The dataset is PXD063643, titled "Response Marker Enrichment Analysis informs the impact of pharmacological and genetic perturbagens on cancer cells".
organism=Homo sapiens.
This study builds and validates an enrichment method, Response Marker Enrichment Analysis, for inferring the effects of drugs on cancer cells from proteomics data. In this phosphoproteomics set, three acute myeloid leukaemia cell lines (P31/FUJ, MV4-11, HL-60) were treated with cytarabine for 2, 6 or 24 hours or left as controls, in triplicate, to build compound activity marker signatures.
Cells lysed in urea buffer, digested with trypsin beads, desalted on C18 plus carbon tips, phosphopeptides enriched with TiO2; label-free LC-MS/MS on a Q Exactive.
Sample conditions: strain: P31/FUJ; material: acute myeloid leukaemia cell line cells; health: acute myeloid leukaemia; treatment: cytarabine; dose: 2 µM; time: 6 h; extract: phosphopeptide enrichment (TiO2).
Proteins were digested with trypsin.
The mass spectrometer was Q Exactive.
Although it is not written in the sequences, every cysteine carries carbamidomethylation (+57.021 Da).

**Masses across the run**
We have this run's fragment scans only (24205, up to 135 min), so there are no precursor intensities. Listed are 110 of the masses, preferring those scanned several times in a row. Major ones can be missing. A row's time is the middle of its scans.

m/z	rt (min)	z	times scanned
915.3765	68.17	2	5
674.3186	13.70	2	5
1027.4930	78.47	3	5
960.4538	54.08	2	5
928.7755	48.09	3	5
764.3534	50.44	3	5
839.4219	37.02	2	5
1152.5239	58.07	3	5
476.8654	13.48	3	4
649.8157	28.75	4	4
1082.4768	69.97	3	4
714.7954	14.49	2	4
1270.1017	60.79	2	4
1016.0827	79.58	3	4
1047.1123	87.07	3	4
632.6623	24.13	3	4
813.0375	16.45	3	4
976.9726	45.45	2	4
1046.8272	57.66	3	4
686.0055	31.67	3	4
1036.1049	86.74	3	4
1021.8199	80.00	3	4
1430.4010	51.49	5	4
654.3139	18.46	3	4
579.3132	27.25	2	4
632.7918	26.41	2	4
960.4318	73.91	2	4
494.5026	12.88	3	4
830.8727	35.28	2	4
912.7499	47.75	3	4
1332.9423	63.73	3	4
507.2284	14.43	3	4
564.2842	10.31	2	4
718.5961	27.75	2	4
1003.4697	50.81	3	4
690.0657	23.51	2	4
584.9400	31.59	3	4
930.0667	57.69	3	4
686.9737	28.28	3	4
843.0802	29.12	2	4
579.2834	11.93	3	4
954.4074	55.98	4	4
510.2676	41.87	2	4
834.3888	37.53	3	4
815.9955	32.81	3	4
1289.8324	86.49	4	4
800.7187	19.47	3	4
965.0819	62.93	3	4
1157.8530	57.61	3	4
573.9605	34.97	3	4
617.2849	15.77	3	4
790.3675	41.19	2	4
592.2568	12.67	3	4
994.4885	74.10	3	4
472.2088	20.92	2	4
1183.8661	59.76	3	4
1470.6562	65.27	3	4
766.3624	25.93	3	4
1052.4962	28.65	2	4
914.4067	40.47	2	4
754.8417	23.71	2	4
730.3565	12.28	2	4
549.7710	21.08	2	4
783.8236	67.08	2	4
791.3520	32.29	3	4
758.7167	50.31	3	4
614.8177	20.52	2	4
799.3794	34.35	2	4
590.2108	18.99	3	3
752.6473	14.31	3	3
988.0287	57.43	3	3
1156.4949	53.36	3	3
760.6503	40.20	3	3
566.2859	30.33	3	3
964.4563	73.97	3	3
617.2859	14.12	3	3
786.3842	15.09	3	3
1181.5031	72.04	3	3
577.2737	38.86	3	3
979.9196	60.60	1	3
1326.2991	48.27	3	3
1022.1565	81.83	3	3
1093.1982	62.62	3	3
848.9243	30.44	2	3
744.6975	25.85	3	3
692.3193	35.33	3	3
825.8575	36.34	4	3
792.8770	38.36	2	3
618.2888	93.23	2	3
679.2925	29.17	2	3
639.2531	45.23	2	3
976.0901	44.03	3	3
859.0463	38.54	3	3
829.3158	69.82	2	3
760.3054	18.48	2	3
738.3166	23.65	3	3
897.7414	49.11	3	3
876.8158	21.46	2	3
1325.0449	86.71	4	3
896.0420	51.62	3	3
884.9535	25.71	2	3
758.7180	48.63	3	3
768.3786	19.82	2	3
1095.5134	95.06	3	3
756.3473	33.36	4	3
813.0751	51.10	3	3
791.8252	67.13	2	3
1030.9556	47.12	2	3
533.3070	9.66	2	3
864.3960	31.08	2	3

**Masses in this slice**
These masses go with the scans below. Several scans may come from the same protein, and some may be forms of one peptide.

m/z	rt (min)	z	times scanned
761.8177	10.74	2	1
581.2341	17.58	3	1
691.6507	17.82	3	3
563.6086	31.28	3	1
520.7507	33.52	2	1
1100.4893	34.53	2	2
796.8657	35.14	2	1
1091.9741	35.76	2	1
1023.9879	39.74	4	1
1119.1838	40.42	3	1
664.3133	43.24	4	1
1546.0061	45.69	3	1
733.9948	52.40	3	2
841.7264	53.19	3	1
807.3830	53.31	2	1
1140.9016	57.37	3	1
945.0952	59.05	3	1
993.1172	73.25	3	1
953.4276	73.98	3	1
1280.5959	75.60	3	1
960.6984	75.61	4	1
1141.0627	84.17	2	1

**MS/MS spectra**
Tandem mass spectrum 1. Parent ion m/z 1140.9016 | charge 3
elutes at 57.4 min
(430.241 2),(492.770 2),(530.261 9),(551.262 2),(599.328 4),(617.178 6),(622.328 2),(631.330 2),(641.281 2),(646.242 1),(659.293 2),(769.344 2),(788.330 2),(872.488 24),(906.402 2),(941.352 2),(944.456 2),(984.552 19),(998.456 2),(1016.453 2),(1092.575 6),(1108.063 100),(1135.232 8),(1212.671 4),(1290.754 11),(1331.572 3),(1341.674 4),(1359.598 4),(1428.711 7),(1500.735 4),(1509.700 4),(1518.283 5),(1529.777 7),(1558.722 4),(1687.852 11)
Labelled peaks: 984.552 [y8]; 492.770 [y8^2]; 1212.671 [y10]; 1428.711 [y12]; 1529.777 [y13]; 1687.852 [y15]; 1500.735 [b29-H2O^2]; 1518.283 [b30-H3PO4^2]; 1558.722 [b30-NH3^2]; 1135.232 [prec-NH3^3]; 430.241 [VSSR internal]
Top hit: EVSSRPST(ph)PGLSVVSGISATSEDIPNKIEDLR (less likely, 15%); EVSS(ph)RPSTPGLSVVSGISATSEDIPNKIEDLR (less likely, 10%); EVS(ph)SRPSTPGLSVVSGISATSEDIPNKIEDLR (less likely, 10%); EVSSRPS(ph)TPGLSVVSGISATSEDIPNKIEDLR (less likely, 10%); something else (about even, 55%)

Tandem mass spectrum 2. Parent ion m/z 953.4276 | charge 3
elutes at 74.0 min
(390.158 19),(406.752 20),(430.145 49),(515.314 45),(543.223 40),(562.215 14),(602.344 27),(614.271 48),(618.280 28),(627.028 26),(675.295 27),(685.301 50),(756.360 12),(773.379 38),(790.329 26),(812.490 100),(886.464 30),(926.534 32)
Labelled peaks: 515.314 [y5]; 602.344 [y6]; 812.490 [y8]; 406.752 [y8^2]; 926.534 [y9]; 562.215 [b5]; 675.295 [b6]; 790.329 [b7]; 618.280 [PYELD internal]
Top hit: GDPYELDPFDSSEELS(ph)ANPLSPLSAK (more likely than not, 65%); GDPYELDPFDS(ph)SEELSANPLSPLSAK (less likely, 10%); GDPYELDPFDSS(ph)EELSANPLSPLSAK (less likely, 10%)

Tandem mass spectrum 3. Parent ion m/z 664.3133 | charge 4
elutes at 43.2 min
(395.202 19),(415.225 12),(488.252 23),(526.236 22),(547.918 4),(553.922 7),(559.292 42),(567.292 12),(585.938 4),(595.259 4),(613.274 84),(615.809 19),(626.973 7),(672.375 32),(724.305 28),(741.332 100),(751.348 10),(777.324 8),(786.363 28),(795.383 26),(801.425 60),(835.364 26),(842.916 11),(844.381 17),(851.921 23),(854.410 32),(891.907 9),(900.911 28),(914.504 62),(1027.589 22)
Labelled peaks: 395.202 [y3]; 526.236 [y4]; 613.274 [y5]; 741.332 [y6]; 854.410 [y7]; 844.381 [b14^2]; 900.911 [b15^2]; 595.259 [y5-H2O]; 724.305 [y6-NH3]; 795.383 [b14-H3PO4^2]; 835.364 [b14-H2O^2]; 851.921 [b15-H3PO4^2]; 891.907 [b15-H2O^2]
Top hit: KENNS(ph)PEHLKDEVSIIQSMGYR (highly likely, 85%); KENNSPEHLKDEVS(ph)IIQSMGYR (less likely, 5%)

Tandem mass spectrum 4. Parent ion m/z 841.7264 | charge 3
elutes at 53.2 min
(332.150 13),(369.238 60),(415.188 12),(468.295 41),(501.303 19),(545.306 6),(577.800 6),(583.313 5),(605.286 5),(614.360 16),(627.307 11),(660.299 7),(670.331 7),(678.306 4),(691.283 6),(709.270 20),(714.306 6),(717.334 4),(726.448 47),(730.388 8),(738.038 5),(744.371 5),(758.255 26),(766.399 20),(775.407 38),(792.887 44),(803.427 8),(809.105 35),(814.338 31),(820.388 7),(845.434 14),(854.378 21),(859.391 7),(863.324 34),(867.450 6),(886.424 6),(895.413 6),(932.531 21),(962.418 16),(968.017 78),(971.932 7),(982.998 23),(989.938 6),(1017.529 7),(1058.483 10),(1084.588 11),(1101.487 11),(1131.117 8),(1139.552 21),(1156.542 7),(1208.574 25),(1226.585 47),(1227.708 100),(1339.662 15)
Labelled peaks: 468.295 [y4]; 583.313 [y5]; 730.388 [y6]; 867.450 [y7]; 1139.552 [y10]; 1226.585 [y11]; 1339.662 [y12]; 670.331 [y12^2]; 775.407 [y14^2]; 1208.574 [y11-H2O]; 605.286 [y11-NH3^2]; 766.399 [y14-H2O^2]; 845.434 [y16-H3PO4^2]; 982.998 [y19-H3PO4^2]; 962.418 [b18-NH3^2]
Top hit: ESPFSTSAS(ph)PLLSGSQHFDVPPR (highly likely, 85%); something else (less likely, 15%)

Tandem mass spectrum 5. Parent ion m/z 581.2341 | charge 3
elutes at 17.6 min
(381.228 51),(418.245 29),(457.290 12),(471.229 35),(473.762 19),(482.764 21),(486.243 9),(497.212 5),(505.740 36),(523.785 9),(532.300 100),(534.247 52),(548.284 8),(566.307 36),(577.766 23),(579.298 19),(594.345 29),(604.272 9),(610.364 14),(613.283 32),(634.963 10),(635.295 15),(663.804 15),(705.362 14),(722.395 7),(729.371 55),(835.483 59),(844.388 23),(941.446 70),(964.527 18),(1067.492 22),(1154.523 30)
Labelled peaks: 381.228 [y3]; 566.307 [y5]; 729.371 [y6]; 844.388 [y7]; 941.446 [y8]; 471.229 [y8^2]; 505.740 [y9-H3PO4^2]; 1067.492 [y10-H3PO4]; 534.247 [y10-H3PO4^2]; 1154.523 [y11-H3PO4]; 577.766 [y11-H3PO4^2]; 613.283 [y12-H3PO4^2]; 663.804 [y13-H3PO4^2]
Top hit: ADMTASGS(ph)PDYGQPHK (almost certain, 99%)

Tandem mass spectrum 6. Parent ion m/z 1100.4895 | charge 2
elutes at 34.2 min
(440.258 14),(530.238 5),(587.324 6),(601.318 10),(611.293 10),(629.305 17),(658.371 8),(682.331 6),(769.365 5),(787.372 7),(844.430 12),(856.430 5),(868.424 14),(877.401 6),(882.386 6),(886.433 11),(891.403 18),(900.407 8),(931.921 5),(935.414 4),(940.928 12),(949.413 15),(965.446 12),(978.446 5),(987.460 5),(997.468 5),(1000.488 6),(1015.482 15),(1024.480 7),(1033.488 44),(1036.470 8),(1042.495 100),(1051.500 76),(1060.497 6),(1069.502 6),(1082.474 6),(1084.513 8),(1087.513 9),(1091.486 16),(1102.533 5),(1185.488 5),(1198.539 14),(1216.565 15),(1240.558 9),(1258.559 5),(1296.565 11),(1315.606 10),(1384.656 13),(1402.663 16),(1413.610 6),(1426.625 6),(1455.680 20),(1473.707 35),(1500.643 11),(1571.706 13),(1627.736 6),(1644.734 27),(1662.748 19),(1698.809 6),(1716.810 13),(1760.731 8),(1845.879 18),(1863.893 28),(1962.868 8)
Labelled peaks: 440.258 [y4]; 587.324 [y5]; 658.371 [y6]; 844.430 [y8]; 1185.488 [y11]; 1413.610 [y13]; 1500.643 [y14]; 530.238 [b5]; 629.305 [b6]; 787.372 [b8]; 886.433 [b9]; 1015.482 [b10]; 1102.533 [b11]; 1760.731 [b17]; 1000.488 [y10-H3PO4]; 1087.513 [y11-H3PO4]; 1216.565 [y12-H3PO4]; 1402.663 [y14-H3PO4]; 1473.707 [y15-H3PO4]; 1716.810 [y18-H3PO4]; 1863.893 [y19-H3PO4]; 611.293 [b6-H2O]; 682.331 [b7-H2O]; 769.365 [b8-H2O]; 868.424 [b9-H2O]; 997.468 [b10-H2O]; 1084.513 [b11-H2O]; 1258.559 [b13-H3PO4]; 1315.606 [b14-H3PO4]; 1662.748 [b17-H3PO4]; 900.407 [b18-H3PO4^2]; 978.446 [b20-H3PO4^2]; 1051.500 [prec-H3PO4^2]; 1091.486 [prec-H2O^2]
Top hit: HTFSGVASVESSS(ph)GEAFHVGK (more likely than not, 70%); HTFSGVASVESS(ph)SGEAFHVGK (less likely, 25%); HTFSGVASVES(ph)SSGEAFHVGK (less likely, 5%)

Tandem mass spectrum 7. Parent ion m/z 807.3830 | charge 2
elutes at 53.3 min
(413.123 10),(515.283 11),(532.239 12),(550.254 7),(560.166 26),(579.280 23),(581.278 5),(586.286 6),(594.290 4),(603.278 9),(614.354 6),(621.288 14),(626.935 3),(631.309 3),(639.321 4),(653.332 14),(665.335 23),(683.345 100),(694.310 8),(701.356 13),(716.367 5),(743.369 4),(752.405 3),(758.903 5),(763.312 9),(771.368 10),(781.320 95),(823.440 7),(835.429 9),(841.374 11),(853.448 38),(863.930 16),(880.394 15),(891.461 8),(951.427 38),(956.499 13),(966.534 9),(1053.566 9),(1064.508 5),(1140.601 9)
Labelled peaks: 781.320 [y7]; 880.394 [y8]; 951.427 [y9]; 1064.508 [y10]; 550.254 [b5]; 586.286 [y6-H3PO4]; 683.345 [y7-H3PO4]; 763.312 [y7-H2O]; 853.448 [y9-H3PO4]; 966.534 [y10-H3PO4]; 1053.566 [y11-H3PO4]; 1140.601 [y12-H3PO4]; 532.239 [b5-H2O]; 716.367 [b7-H2O]
Top hit: IDFSSIAVPGTSS(ph)PR (more likely than not, 70%); IDFSSIAVPGTS(ph)SPR (less likely, 20%); IDFSSIAVPGT(ph)SSPR (less likely, 10%)

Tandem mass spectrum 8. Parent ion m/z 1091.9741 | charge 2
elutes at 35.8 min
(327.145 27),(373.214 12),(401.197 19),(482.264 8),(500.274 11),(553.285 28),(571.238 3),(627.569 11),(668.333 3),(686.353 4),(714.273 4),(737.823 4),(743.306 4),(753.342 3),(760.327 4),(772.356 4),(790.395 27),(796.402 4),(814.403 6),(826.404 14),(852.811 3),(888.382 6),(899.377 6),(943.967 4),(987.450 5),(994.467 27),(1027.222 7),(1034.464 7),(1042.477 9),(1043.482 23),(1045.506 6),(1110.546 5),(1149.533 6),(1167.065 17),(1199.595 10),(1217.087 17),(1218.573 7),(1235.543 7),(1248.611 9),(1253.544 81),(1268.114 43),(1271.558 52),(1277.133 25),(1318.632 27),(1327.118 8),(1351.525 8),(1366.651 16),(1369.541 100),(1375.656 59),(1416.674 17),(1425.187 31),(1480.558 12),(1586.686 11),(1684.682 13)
Labelled peaks: 373.214 [y3]; 714.273 [y6]; 1369.541 [y11]; 401.197 [b4]; 500.274 [b5]; 686.353 [b6]; 814.403 [b7]; 1271.558 [y11-H3PO4]; 1351.525 [y11-H2O]; 1480.558 [y12-NH3]; 482.264 [b5-H2O]; 668.333 [b6-H2O]; 796.402 [b7-H2O]; 743.306 [PEEHYS internal]
Top hit: LSEAVWQPEEHYSSS(ph)PEK (about even, 45%); LSEAVWQPEEHYS(ph)SSPEK (less likely, 30%); LSEAVWQPEEHYSS(ph)SPEK (less likely, 15%)

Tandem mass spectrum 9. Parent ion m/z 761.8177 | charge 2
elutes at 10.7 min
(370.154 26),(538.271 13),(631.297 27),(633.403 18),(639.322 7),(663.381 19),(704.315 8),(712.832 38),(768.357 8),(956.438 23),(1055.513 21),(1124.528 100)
Labelled peaks: 538.271 [y4]; 639.322 [y5]; 768.357 [y6]; 956.438 [y8]; 1055.513 [y9]; 1124.528 [y10-H3PO4]; 631.297 [y11-H3PO4^2]; 370.154 [b3-H3PO4]; 712.832 [prec-H3PO4^2]
Top hit: YHS(ph)VSTETPHER (almost certain, 99%)

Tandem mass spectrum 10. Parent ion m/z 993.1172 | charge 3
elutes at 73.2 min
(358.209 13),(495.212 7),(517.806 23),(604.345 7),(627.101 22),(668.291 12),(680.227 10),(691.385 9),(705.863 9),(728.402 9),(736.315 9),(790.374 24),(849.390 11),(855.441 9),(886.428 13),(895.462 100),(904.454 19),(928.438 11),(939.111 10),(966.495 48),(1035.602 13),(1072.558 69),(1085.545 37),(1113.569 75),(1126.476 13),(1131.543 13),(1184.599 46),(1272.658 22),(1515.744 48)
Labelled peaks: 358.209 [y3]; 604.345 [y5]; 691.385 [y6]; 895.462 [y8]; 966.495 [y9]; 1113.569 [y10]; 1184.599 [y11]; 790.374 [b7-H3PO4]
Top hit: LS(ph)YSDKNLIDSM(ox)DQSAFAGFSFVNPK (about even, 40%); LSYS(ph)DKNLIDSM(ox)DQSAFAGFSFVNPK (less likely, 35%); LSYSDKNLIDS(ph)M(ox)DQSAFAGFSFVNPK (less likely, 10%); something else (less likely, 15%)

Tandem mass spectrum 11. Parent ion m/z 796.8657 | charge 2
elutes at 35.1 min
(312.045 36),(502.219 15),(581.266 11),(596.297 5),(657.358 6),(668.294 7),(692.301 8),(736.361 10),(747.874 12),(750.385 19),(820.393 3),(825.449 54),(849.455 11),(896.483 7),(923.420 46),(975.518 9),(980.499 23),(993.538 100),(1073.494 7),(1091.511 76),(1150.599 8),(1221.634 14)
Labelled peaks: 581.266 [y5]; 668.294 [y6]; 923.420 [y9]; 1091.511 [y11]; 502.219 [b5]; 657.358 [y7-H3PO4]; 825.449 [y9-H3PO4]; 896.483 [y10-H3PO4]; 993.538 [y11-H3PO4]; 1073.494 [y11-H2O]; 820.393 [b9-H2O]; 747.874 [prec-H3PO4^2]
Top hit: (ac)-ATADTPAPASSGLS(ph)PK (highly likely, 85%); something else (less likely, 15%)

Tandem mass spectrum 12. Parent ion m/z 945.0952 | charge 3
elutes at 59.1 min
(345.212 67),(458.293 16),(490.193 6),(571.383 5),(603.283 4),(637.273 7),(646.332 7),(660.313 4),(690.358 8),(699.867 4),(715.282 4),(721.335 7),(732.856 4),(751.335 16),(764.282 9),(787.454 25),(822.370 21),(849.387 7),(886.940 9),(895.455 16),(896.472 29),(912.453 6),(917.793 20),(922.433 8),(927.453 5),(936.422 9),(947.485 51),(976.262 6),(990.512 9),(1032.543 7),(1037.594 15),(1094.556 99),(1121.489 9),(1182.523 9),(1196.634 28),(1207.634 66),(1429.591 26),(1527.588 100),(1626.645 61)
Labelled peaks: 345.212 [y3]; 458.293 [y4]; 571.383 [y5]; 787.454 [y7]; 947.485 [y8]; 1094.556 [y9]; 1207.634 [y10]; 1527.588 [b13]; 764.282 [b13^2]; 1626.645 [b14]; 1429.591 [b13-H3PO4]; 912.453 [prec-H3PO4^3]; 490.193 [CSEI internal]
Top hit: KIIVTDS(ph)DDDDDDVIFCSEILPTK (about even, 50%); KIIVT(ph)DSDDDDDDVIFCSEILPTK (less likely, 35%)

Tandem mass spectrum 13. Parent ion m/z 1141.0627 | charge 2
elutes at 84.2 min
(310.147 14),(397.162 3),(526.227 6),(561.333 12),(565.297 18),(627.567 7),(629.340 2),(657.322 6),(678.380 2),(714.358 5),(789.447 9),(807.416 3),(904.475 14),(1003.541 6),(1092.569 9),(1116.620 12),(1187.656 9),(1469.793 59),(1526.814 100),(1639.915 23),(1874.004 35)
Labelled peaks: 561.333 [y5]; 789.447 [y7]; 904.475 [y8]; 1003.541 [y9]; 1116.620 [y10]; 1187.656 [y11]; 1469.793 [y14]; 1526.814 [y15]; 1639.915 [y16]; 1874.004 [y18]; 657.322 [b6-H3PO4]
Top hit: T(ph)PESFLGPNAALVDLDSLVSR (highly likely, 95%)

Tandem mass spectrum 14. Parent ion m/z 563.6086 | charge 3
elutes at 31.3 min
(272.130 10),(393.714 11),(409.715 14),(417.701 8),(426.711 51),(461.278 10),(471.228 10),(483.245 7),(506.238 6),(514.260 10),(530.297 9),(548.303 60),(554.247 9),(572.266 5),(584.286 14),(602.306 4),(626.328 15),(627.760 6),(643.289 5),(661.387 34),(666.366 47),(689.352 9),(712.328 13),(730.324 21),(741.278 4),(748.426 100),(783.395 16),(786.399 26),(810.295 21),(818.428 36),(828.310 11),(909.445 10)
Labelled peaks: 461.278 [y4]; 548.303 [y5]; 661.387 [y6]; 748.426 [y7]; 741.278 [b7]; 828.310 [b8]; 530.297 [y5-H2O]; 471.228 [b5-H3PO4]; 572.266 [b6-H3PO4]; 730.324 [b8-H3PO4]; 810.295 [b8-H2O]
Top hit: SKS(ph)DATASISLSSNLK (about even, 50%); S(ph)KSDATASISLSSNLK (less likely, 35%); SKSDAT(ph)ASISLSSNLK (less likely, 10%)

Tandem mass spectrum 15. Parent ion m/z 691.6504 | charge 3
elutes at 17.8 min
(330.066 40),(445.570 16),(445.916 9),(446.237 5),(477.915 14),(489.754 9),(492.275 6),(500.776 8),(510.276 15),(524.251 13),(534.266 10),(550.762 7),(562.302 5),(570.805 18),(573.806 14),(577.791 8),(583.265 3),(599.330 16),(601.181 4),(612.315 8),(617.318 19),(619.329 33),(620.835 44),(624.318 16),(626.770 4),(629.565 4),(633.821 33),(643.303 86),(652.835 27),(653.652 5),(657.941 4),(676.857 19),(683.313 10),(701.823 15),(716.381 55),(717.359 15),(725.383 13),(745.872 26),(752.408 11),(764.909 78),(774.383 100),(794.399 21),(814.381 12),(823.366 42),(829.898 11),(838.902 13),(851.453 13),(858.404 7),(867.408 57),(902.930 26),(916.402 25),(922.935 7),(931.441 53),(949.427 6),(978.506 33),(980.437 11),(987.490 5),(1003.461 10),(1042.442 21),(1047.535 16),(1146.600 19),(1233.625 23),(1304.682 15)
Labelled peaks: 624.318 [y6]; 752.408 [y7]; 978.506 [y9]; 489.754 [y9^2]; 701.823 [y13^2]; 823.366 [y16^2]; 916.402 [y18^2]; 980.437 [y20^2]; 1047.535 [y10-H3PO4]; 1146.600 [y11-H3PO4]; 573.806 [y11-H3PO4^2]; 1233.625 [y12-H3PO4]; 617.318 [y12-H3PO4^2]; 1304.682 [y13-H3PO4]; 652.835 [y13-H3PO4^2]; 717.359 [y14-H3PO4^2]; 745.872 [y15-H3PO4^2]; 774.383 [y16-H3PO4^2]; 838.902 [y17-H3PO4^2]; 867.408 [y18-H3PO4^2]; 902.930 [y19-H3PO4^2]; 931.441 [y20-H3PO4^2]; 524.251 [b7-H2O]
Top hit: LGAGEGGEASVS(ph)PEKTSTTSK (highly likely, 95%)

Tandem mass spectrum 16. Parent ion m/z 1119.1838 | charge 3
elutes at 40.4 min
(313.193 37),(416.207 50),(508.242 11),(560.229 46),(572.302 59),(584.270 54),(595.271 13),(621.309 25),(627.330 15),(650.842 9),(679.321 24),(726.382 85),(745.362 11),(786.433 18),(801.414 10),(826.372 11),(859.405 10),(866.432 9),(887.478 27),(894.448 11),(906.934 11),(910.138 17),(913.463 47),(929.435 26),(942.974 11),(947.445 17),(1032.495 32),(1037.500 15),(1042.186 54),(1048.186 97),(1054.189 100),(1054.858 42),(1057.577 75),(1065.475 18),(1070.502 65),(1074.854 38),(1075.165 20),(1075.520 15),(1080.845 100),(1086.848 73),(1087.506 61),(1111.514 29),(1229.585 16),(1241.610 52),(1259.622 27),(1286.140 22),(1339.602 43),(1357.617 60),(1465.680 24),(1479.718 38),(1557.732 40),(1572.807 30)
Labelled peaks: 416.207 [b4]; 572.302 [b6]; 786.433 [b8]; 887.478 [b9]; 1057.577 [b11]; 1572.807 [b16]; 894.448 [b18^2]; 508.242 [y4-H3PO4]; 595.271 [y5-H3PO4]; 1357.617 [y12-H3PO4]; 1557.732 [y14-H3PO4]; 929.435 [y17-H3PO4^2]
Top hit: KATDGVTLTGINQTGDQSLPSKPSS(ph)VSS(ph)YEK (less likely, 15%); KATDGVTLTGINQTGDQSLPSKPS(ph)SVSS(ph)YEK (less likely, 15%); KATDGVTLTGINQTGDQSLPSKPS(ph)SVS(ph)SYEK (less likely, 15%); KATDGVTLTGINQTGDQSLPSKPSS(ph)VS(ph)SYEK (less likely, 10%); something else (about even, 45%)

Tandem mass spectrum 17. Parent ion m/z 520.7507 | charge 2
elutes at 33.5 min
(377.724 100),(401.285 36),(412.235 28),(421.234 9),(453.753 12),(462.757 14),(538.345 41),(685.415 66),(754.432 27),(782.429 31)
Labelled peaks: 401.285 [y3]; 538.345 [y4]; 685.415 [y5]; 754.432 [y6-H3PO4]; 377.724 [y6-H3PO4^2]; 421.234 [y7-H3PO4^2]
Top hit: TSS(ph)FHLLR (highly likely, 95%)

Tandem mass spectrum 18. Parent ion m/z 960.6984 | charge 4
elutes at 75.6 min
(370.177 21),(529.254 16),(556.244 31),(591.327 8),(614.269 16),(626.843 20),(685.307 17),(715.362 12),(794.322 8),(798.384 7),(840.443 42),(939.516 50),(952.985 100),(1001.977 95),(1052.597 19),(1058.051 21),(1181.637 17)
Labelled peaks: 715.362 [y7]; 840.443 [b9]; 939.516 [b10]; 1052.597 [b11]; 1181.637 [b12]
Top hit: VAGEGALELVLEAAGAPTSTAAPEAGEDEGPPS(ph)PGKTEPS (about even, 55%); something else (about even, 45%)

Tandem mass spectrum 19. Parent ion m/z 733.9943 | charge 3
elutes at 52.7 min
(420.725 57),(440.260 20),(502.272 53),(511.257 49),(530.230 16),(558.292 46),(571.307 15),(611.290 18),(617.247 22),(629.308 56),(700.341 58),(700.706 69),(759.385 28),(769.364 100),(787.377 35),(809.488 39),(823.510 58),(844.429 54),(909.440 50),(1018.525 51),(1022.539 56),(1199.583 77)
Labelled peaks: 440.260 [y4]; 844.429 [y8]; 530.230 [b5]; 629.308 [b6]; 700.341 [b7]; 787.377 [b8]; 611.290 [b6-H2O]; 769.364 [b8-H2O]
Top hit: HTFSGVASVES(ph)SSGEAFHVGK (less likely, 35%); HTFSGVASVESSS(ph)GEAFHVGK (less likely, 25%); HTFSGVASVESS(ph)SGEAFHVGK (less likely, 25%); something else (less likely, 15%)

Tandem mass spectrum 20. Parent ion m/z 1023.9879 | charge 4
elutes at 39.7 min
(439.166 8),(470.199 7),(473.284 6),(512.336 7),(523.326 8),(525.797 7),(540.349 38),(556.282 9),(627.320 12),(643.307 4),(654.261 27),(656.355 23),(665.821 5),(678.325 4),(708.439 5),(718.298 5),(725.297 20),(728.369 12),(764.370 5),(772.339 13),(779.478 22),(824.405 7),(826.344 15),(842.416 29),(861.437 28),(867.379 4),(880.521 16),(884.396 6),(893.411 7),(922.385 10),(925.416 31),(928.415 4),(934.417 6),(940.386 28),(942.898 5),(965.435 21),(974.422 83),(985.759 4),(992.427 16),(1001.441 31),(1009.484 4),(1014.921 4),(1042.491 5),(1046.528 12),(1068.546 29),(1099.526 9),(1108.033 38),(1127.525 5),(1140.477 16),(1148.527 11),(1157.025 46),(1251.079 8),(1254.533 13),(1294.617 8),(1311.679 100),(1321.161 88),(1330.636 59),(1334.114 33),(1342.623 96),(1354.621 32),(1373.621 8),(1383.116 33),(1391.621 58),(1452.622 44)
Labelled peaks: 439.166 [y3]; 654.261 [y5]; 725.297 [y6]; 826.344 [y7]; 940.386 [y8]; 1140.477 [y10]; 1452.622 [y13]; 1157.025 [y21^2]; 1391.621 [y26^2]; 540.349 [b5]; 708.439 [b7]; 779.478 [b8]; 880.521 [b9]; 1311.679 [b13]; 656.355 [b13^2]; 1321.161 [b26^2]; 556.282 [y5-H3PO4]; 627.320 [y6-H3PO4]; 728.369 [y7-H3PO4]; 842.416 [y8-H3PO4]; 922.385 [y8-H2O]; 1042.491 [y10-H3PO4]; 1354.621 [y13-H3PO4]; 718.298 [y13-NH3^2]; 1108.033 [y21-H3PO4^2]; 1148.527 [y21-NH3^2]; 1342.623 [y26-H3PO4^2]; 1383.116 [y26-NH3^2]; 523.326 [b5-NH3]; 525.797 [b11-H2O^2]; 470.199 [PSGNN internal]
Top hit: KLNLAPAATTSNEPSGNNPPTHLSLDPTNAENTASQS(ph)PR (highly likely, 85%); something else (less likely, 15%)

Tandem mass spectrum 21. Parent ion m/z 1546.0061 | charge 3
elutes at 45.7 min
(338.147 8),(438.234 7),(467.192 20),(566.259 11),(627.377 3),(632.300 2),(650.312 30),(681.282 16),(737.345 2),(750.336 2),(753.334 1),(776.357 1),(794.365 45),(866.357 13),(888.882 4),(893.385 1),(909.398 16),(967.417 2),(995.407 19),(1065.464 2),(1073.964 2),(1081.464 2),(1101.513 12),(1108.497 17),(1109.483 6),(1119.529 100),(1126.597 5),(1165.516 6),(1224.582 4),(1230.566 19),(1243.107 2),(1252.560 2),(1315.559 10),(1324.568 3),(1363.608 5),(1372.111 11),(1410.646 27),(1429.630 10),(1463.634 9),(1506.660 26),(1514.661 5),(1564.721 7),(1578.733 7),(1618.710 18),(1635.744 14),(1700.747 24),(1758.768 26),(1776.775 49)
Labelled peaks: 866.357 [y8]; 1429.630 [y13]; 1776.775 [b13]; 888.882 [b13^2]; 1224.582 [b9-NH3]; 1758.768 [b13-H2O]; 1324.568 [b20-NH3^2]
Top hit: VLRGCWLLY(ph)YQEDMFVN(deam)HCVLEEGLYADLTSCGCPASK with an M+1 precursor (less likely, 30%); VLRGCWLLY(ph)YQEDMFVNHCVLEEGLYADLTSCGCPASK with an M+2 precursor (less likely, 20%); VLRGCWLLYY(ph)QEDMFVNHCVLEEGLYADLTSCGCPASK with an M+2 precursor (less likely, 10%); something else (about even, 40%)

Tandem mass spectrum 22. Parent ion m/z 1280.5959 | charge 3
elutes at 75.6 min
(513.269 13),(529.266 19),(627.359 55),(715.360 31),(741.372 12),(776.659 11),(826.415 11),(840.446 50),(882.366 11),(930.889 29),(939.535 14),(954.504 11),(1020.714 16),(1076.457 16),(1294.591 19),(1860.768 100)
Labelled peaks: 715.360 [y7]; 882.366 [y8]; 1076.457 [y10]; 1860.768 [y18]; 930.889 [y18^2]; 840.446 [b9]; 513.269 [PGKTE internal]; 529.266 [PTSTAA internal]
Top hit: VAGEGALELVLEAAGAPTSTAAPEAGEDEGPPS(ph)PGKTEPS (about even, 60%); something else (about even, 40%)

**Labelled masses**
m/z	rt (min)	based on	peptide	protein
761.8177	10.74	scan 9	YHS(ph)VSTETPHER	TBC1D1
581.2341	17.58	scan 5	ADMTASGS(ph)PDYGQPHK	FLI1
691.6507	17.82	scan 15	LGAGEGGEASVS(ph)PEKTSTTSK	TCOF1
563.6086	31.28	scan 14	SKS(ph)DATASISLSSNLK (site uncertain)	PI4KB
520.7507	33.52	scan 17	TSS(ph)FHLLR	PRR12
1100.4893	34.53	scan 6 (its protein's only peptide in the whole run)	HTFSGVASVESSS(ph)GEAFHVGK (site uncertain)	AHSG of Bos taurus, a contaminant (rests on one peptide)
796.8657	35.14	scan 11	(ac)-ATADTPAPASSGLS(ph)PK	ZFC3H1
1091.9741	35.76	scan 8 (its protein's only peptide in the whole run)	LSEAVWQPEEHYSSS(ph)PEK (site uncertain)	DMXL1 (rests on one peptide)
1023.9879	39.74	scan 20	KLNLAPAATTSNEPSGNNPPTHLSLDPTNAENTASQS(ph)PR	DAXX
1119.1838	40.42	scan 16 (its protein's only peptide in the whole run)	KATDGVTLTGINQTGDQSLPSKPSS(ph)VSS(ph)YEK (only a guess)	PACSIN2, if the peptide is right (rests on one peptide)
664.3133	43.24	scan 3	KENNS(ph)PEHLKDEVSIIQSMGYR (site uncertain)	BRCA1
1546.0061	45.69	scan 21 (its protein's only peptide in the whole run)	VLRGCWLLY(ph)YQEDMFVN(deam)HCVLEEGLYADLTSCGCPASK with an M+1 precursor (only a guess)	CRYBG3, if the peptide is right (rests on one peptide)
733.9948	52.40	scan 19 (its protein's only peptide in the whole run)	HTFSGVASVES(ph)SSGEAFHVGK (site uncertain)	AHSG of Bos taurus, a contaminant (rests on one peptide)
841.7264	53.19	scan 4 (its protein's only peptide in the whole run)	ESPFSTSAS(ph)PLLSGSQHFDVPPR	XPO1 (rests on one peptide)
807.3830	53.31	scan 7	IDFSSIAVPGTSS(ph)PR (site uncertain)	DDI2
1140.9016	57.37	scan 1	EVSSRPST(ph)PGLSVVSGISATSEDIPNKIEDLR (only a guess)	GAPVD1, if the peptide is right
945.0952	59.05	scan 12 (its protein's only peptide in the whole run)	KIIVTDS(ph)DDDDDDVIFCSEILPTK (site uncertain)	ZBTB33 (rests on one peptide)
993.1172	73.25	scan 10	LS(ph)YSDKNLIDSM(ox)DQSAFAGFSFVNPK (site uncertain)	PRKCD
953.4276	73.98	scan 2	GDPYELDPFDSSEELS(ph)ANPLSPLSAK (site uncertain)	PHRF1
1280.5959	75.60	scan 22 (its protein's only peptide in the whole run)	VAGEGALELVLEAAGAPTSTAAPEAGEDEGPPS(ph)PGKTEPS (uncertain)	DNLZ, if the peptide is right (rests on one peptide)
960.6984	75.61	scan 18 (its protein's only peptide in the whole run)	VAGEGALELVLEAAGAPTSTAAPEAGEDEGPPS(ph)PGKTEPS (uncertain)	DNLZ, if the peptide is right (rests on one peptide)
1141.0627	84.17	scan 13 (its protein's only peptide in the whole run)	T(ph)PESFLGPNAALVDLDSLVSR	EPN1 (rests on one peptide)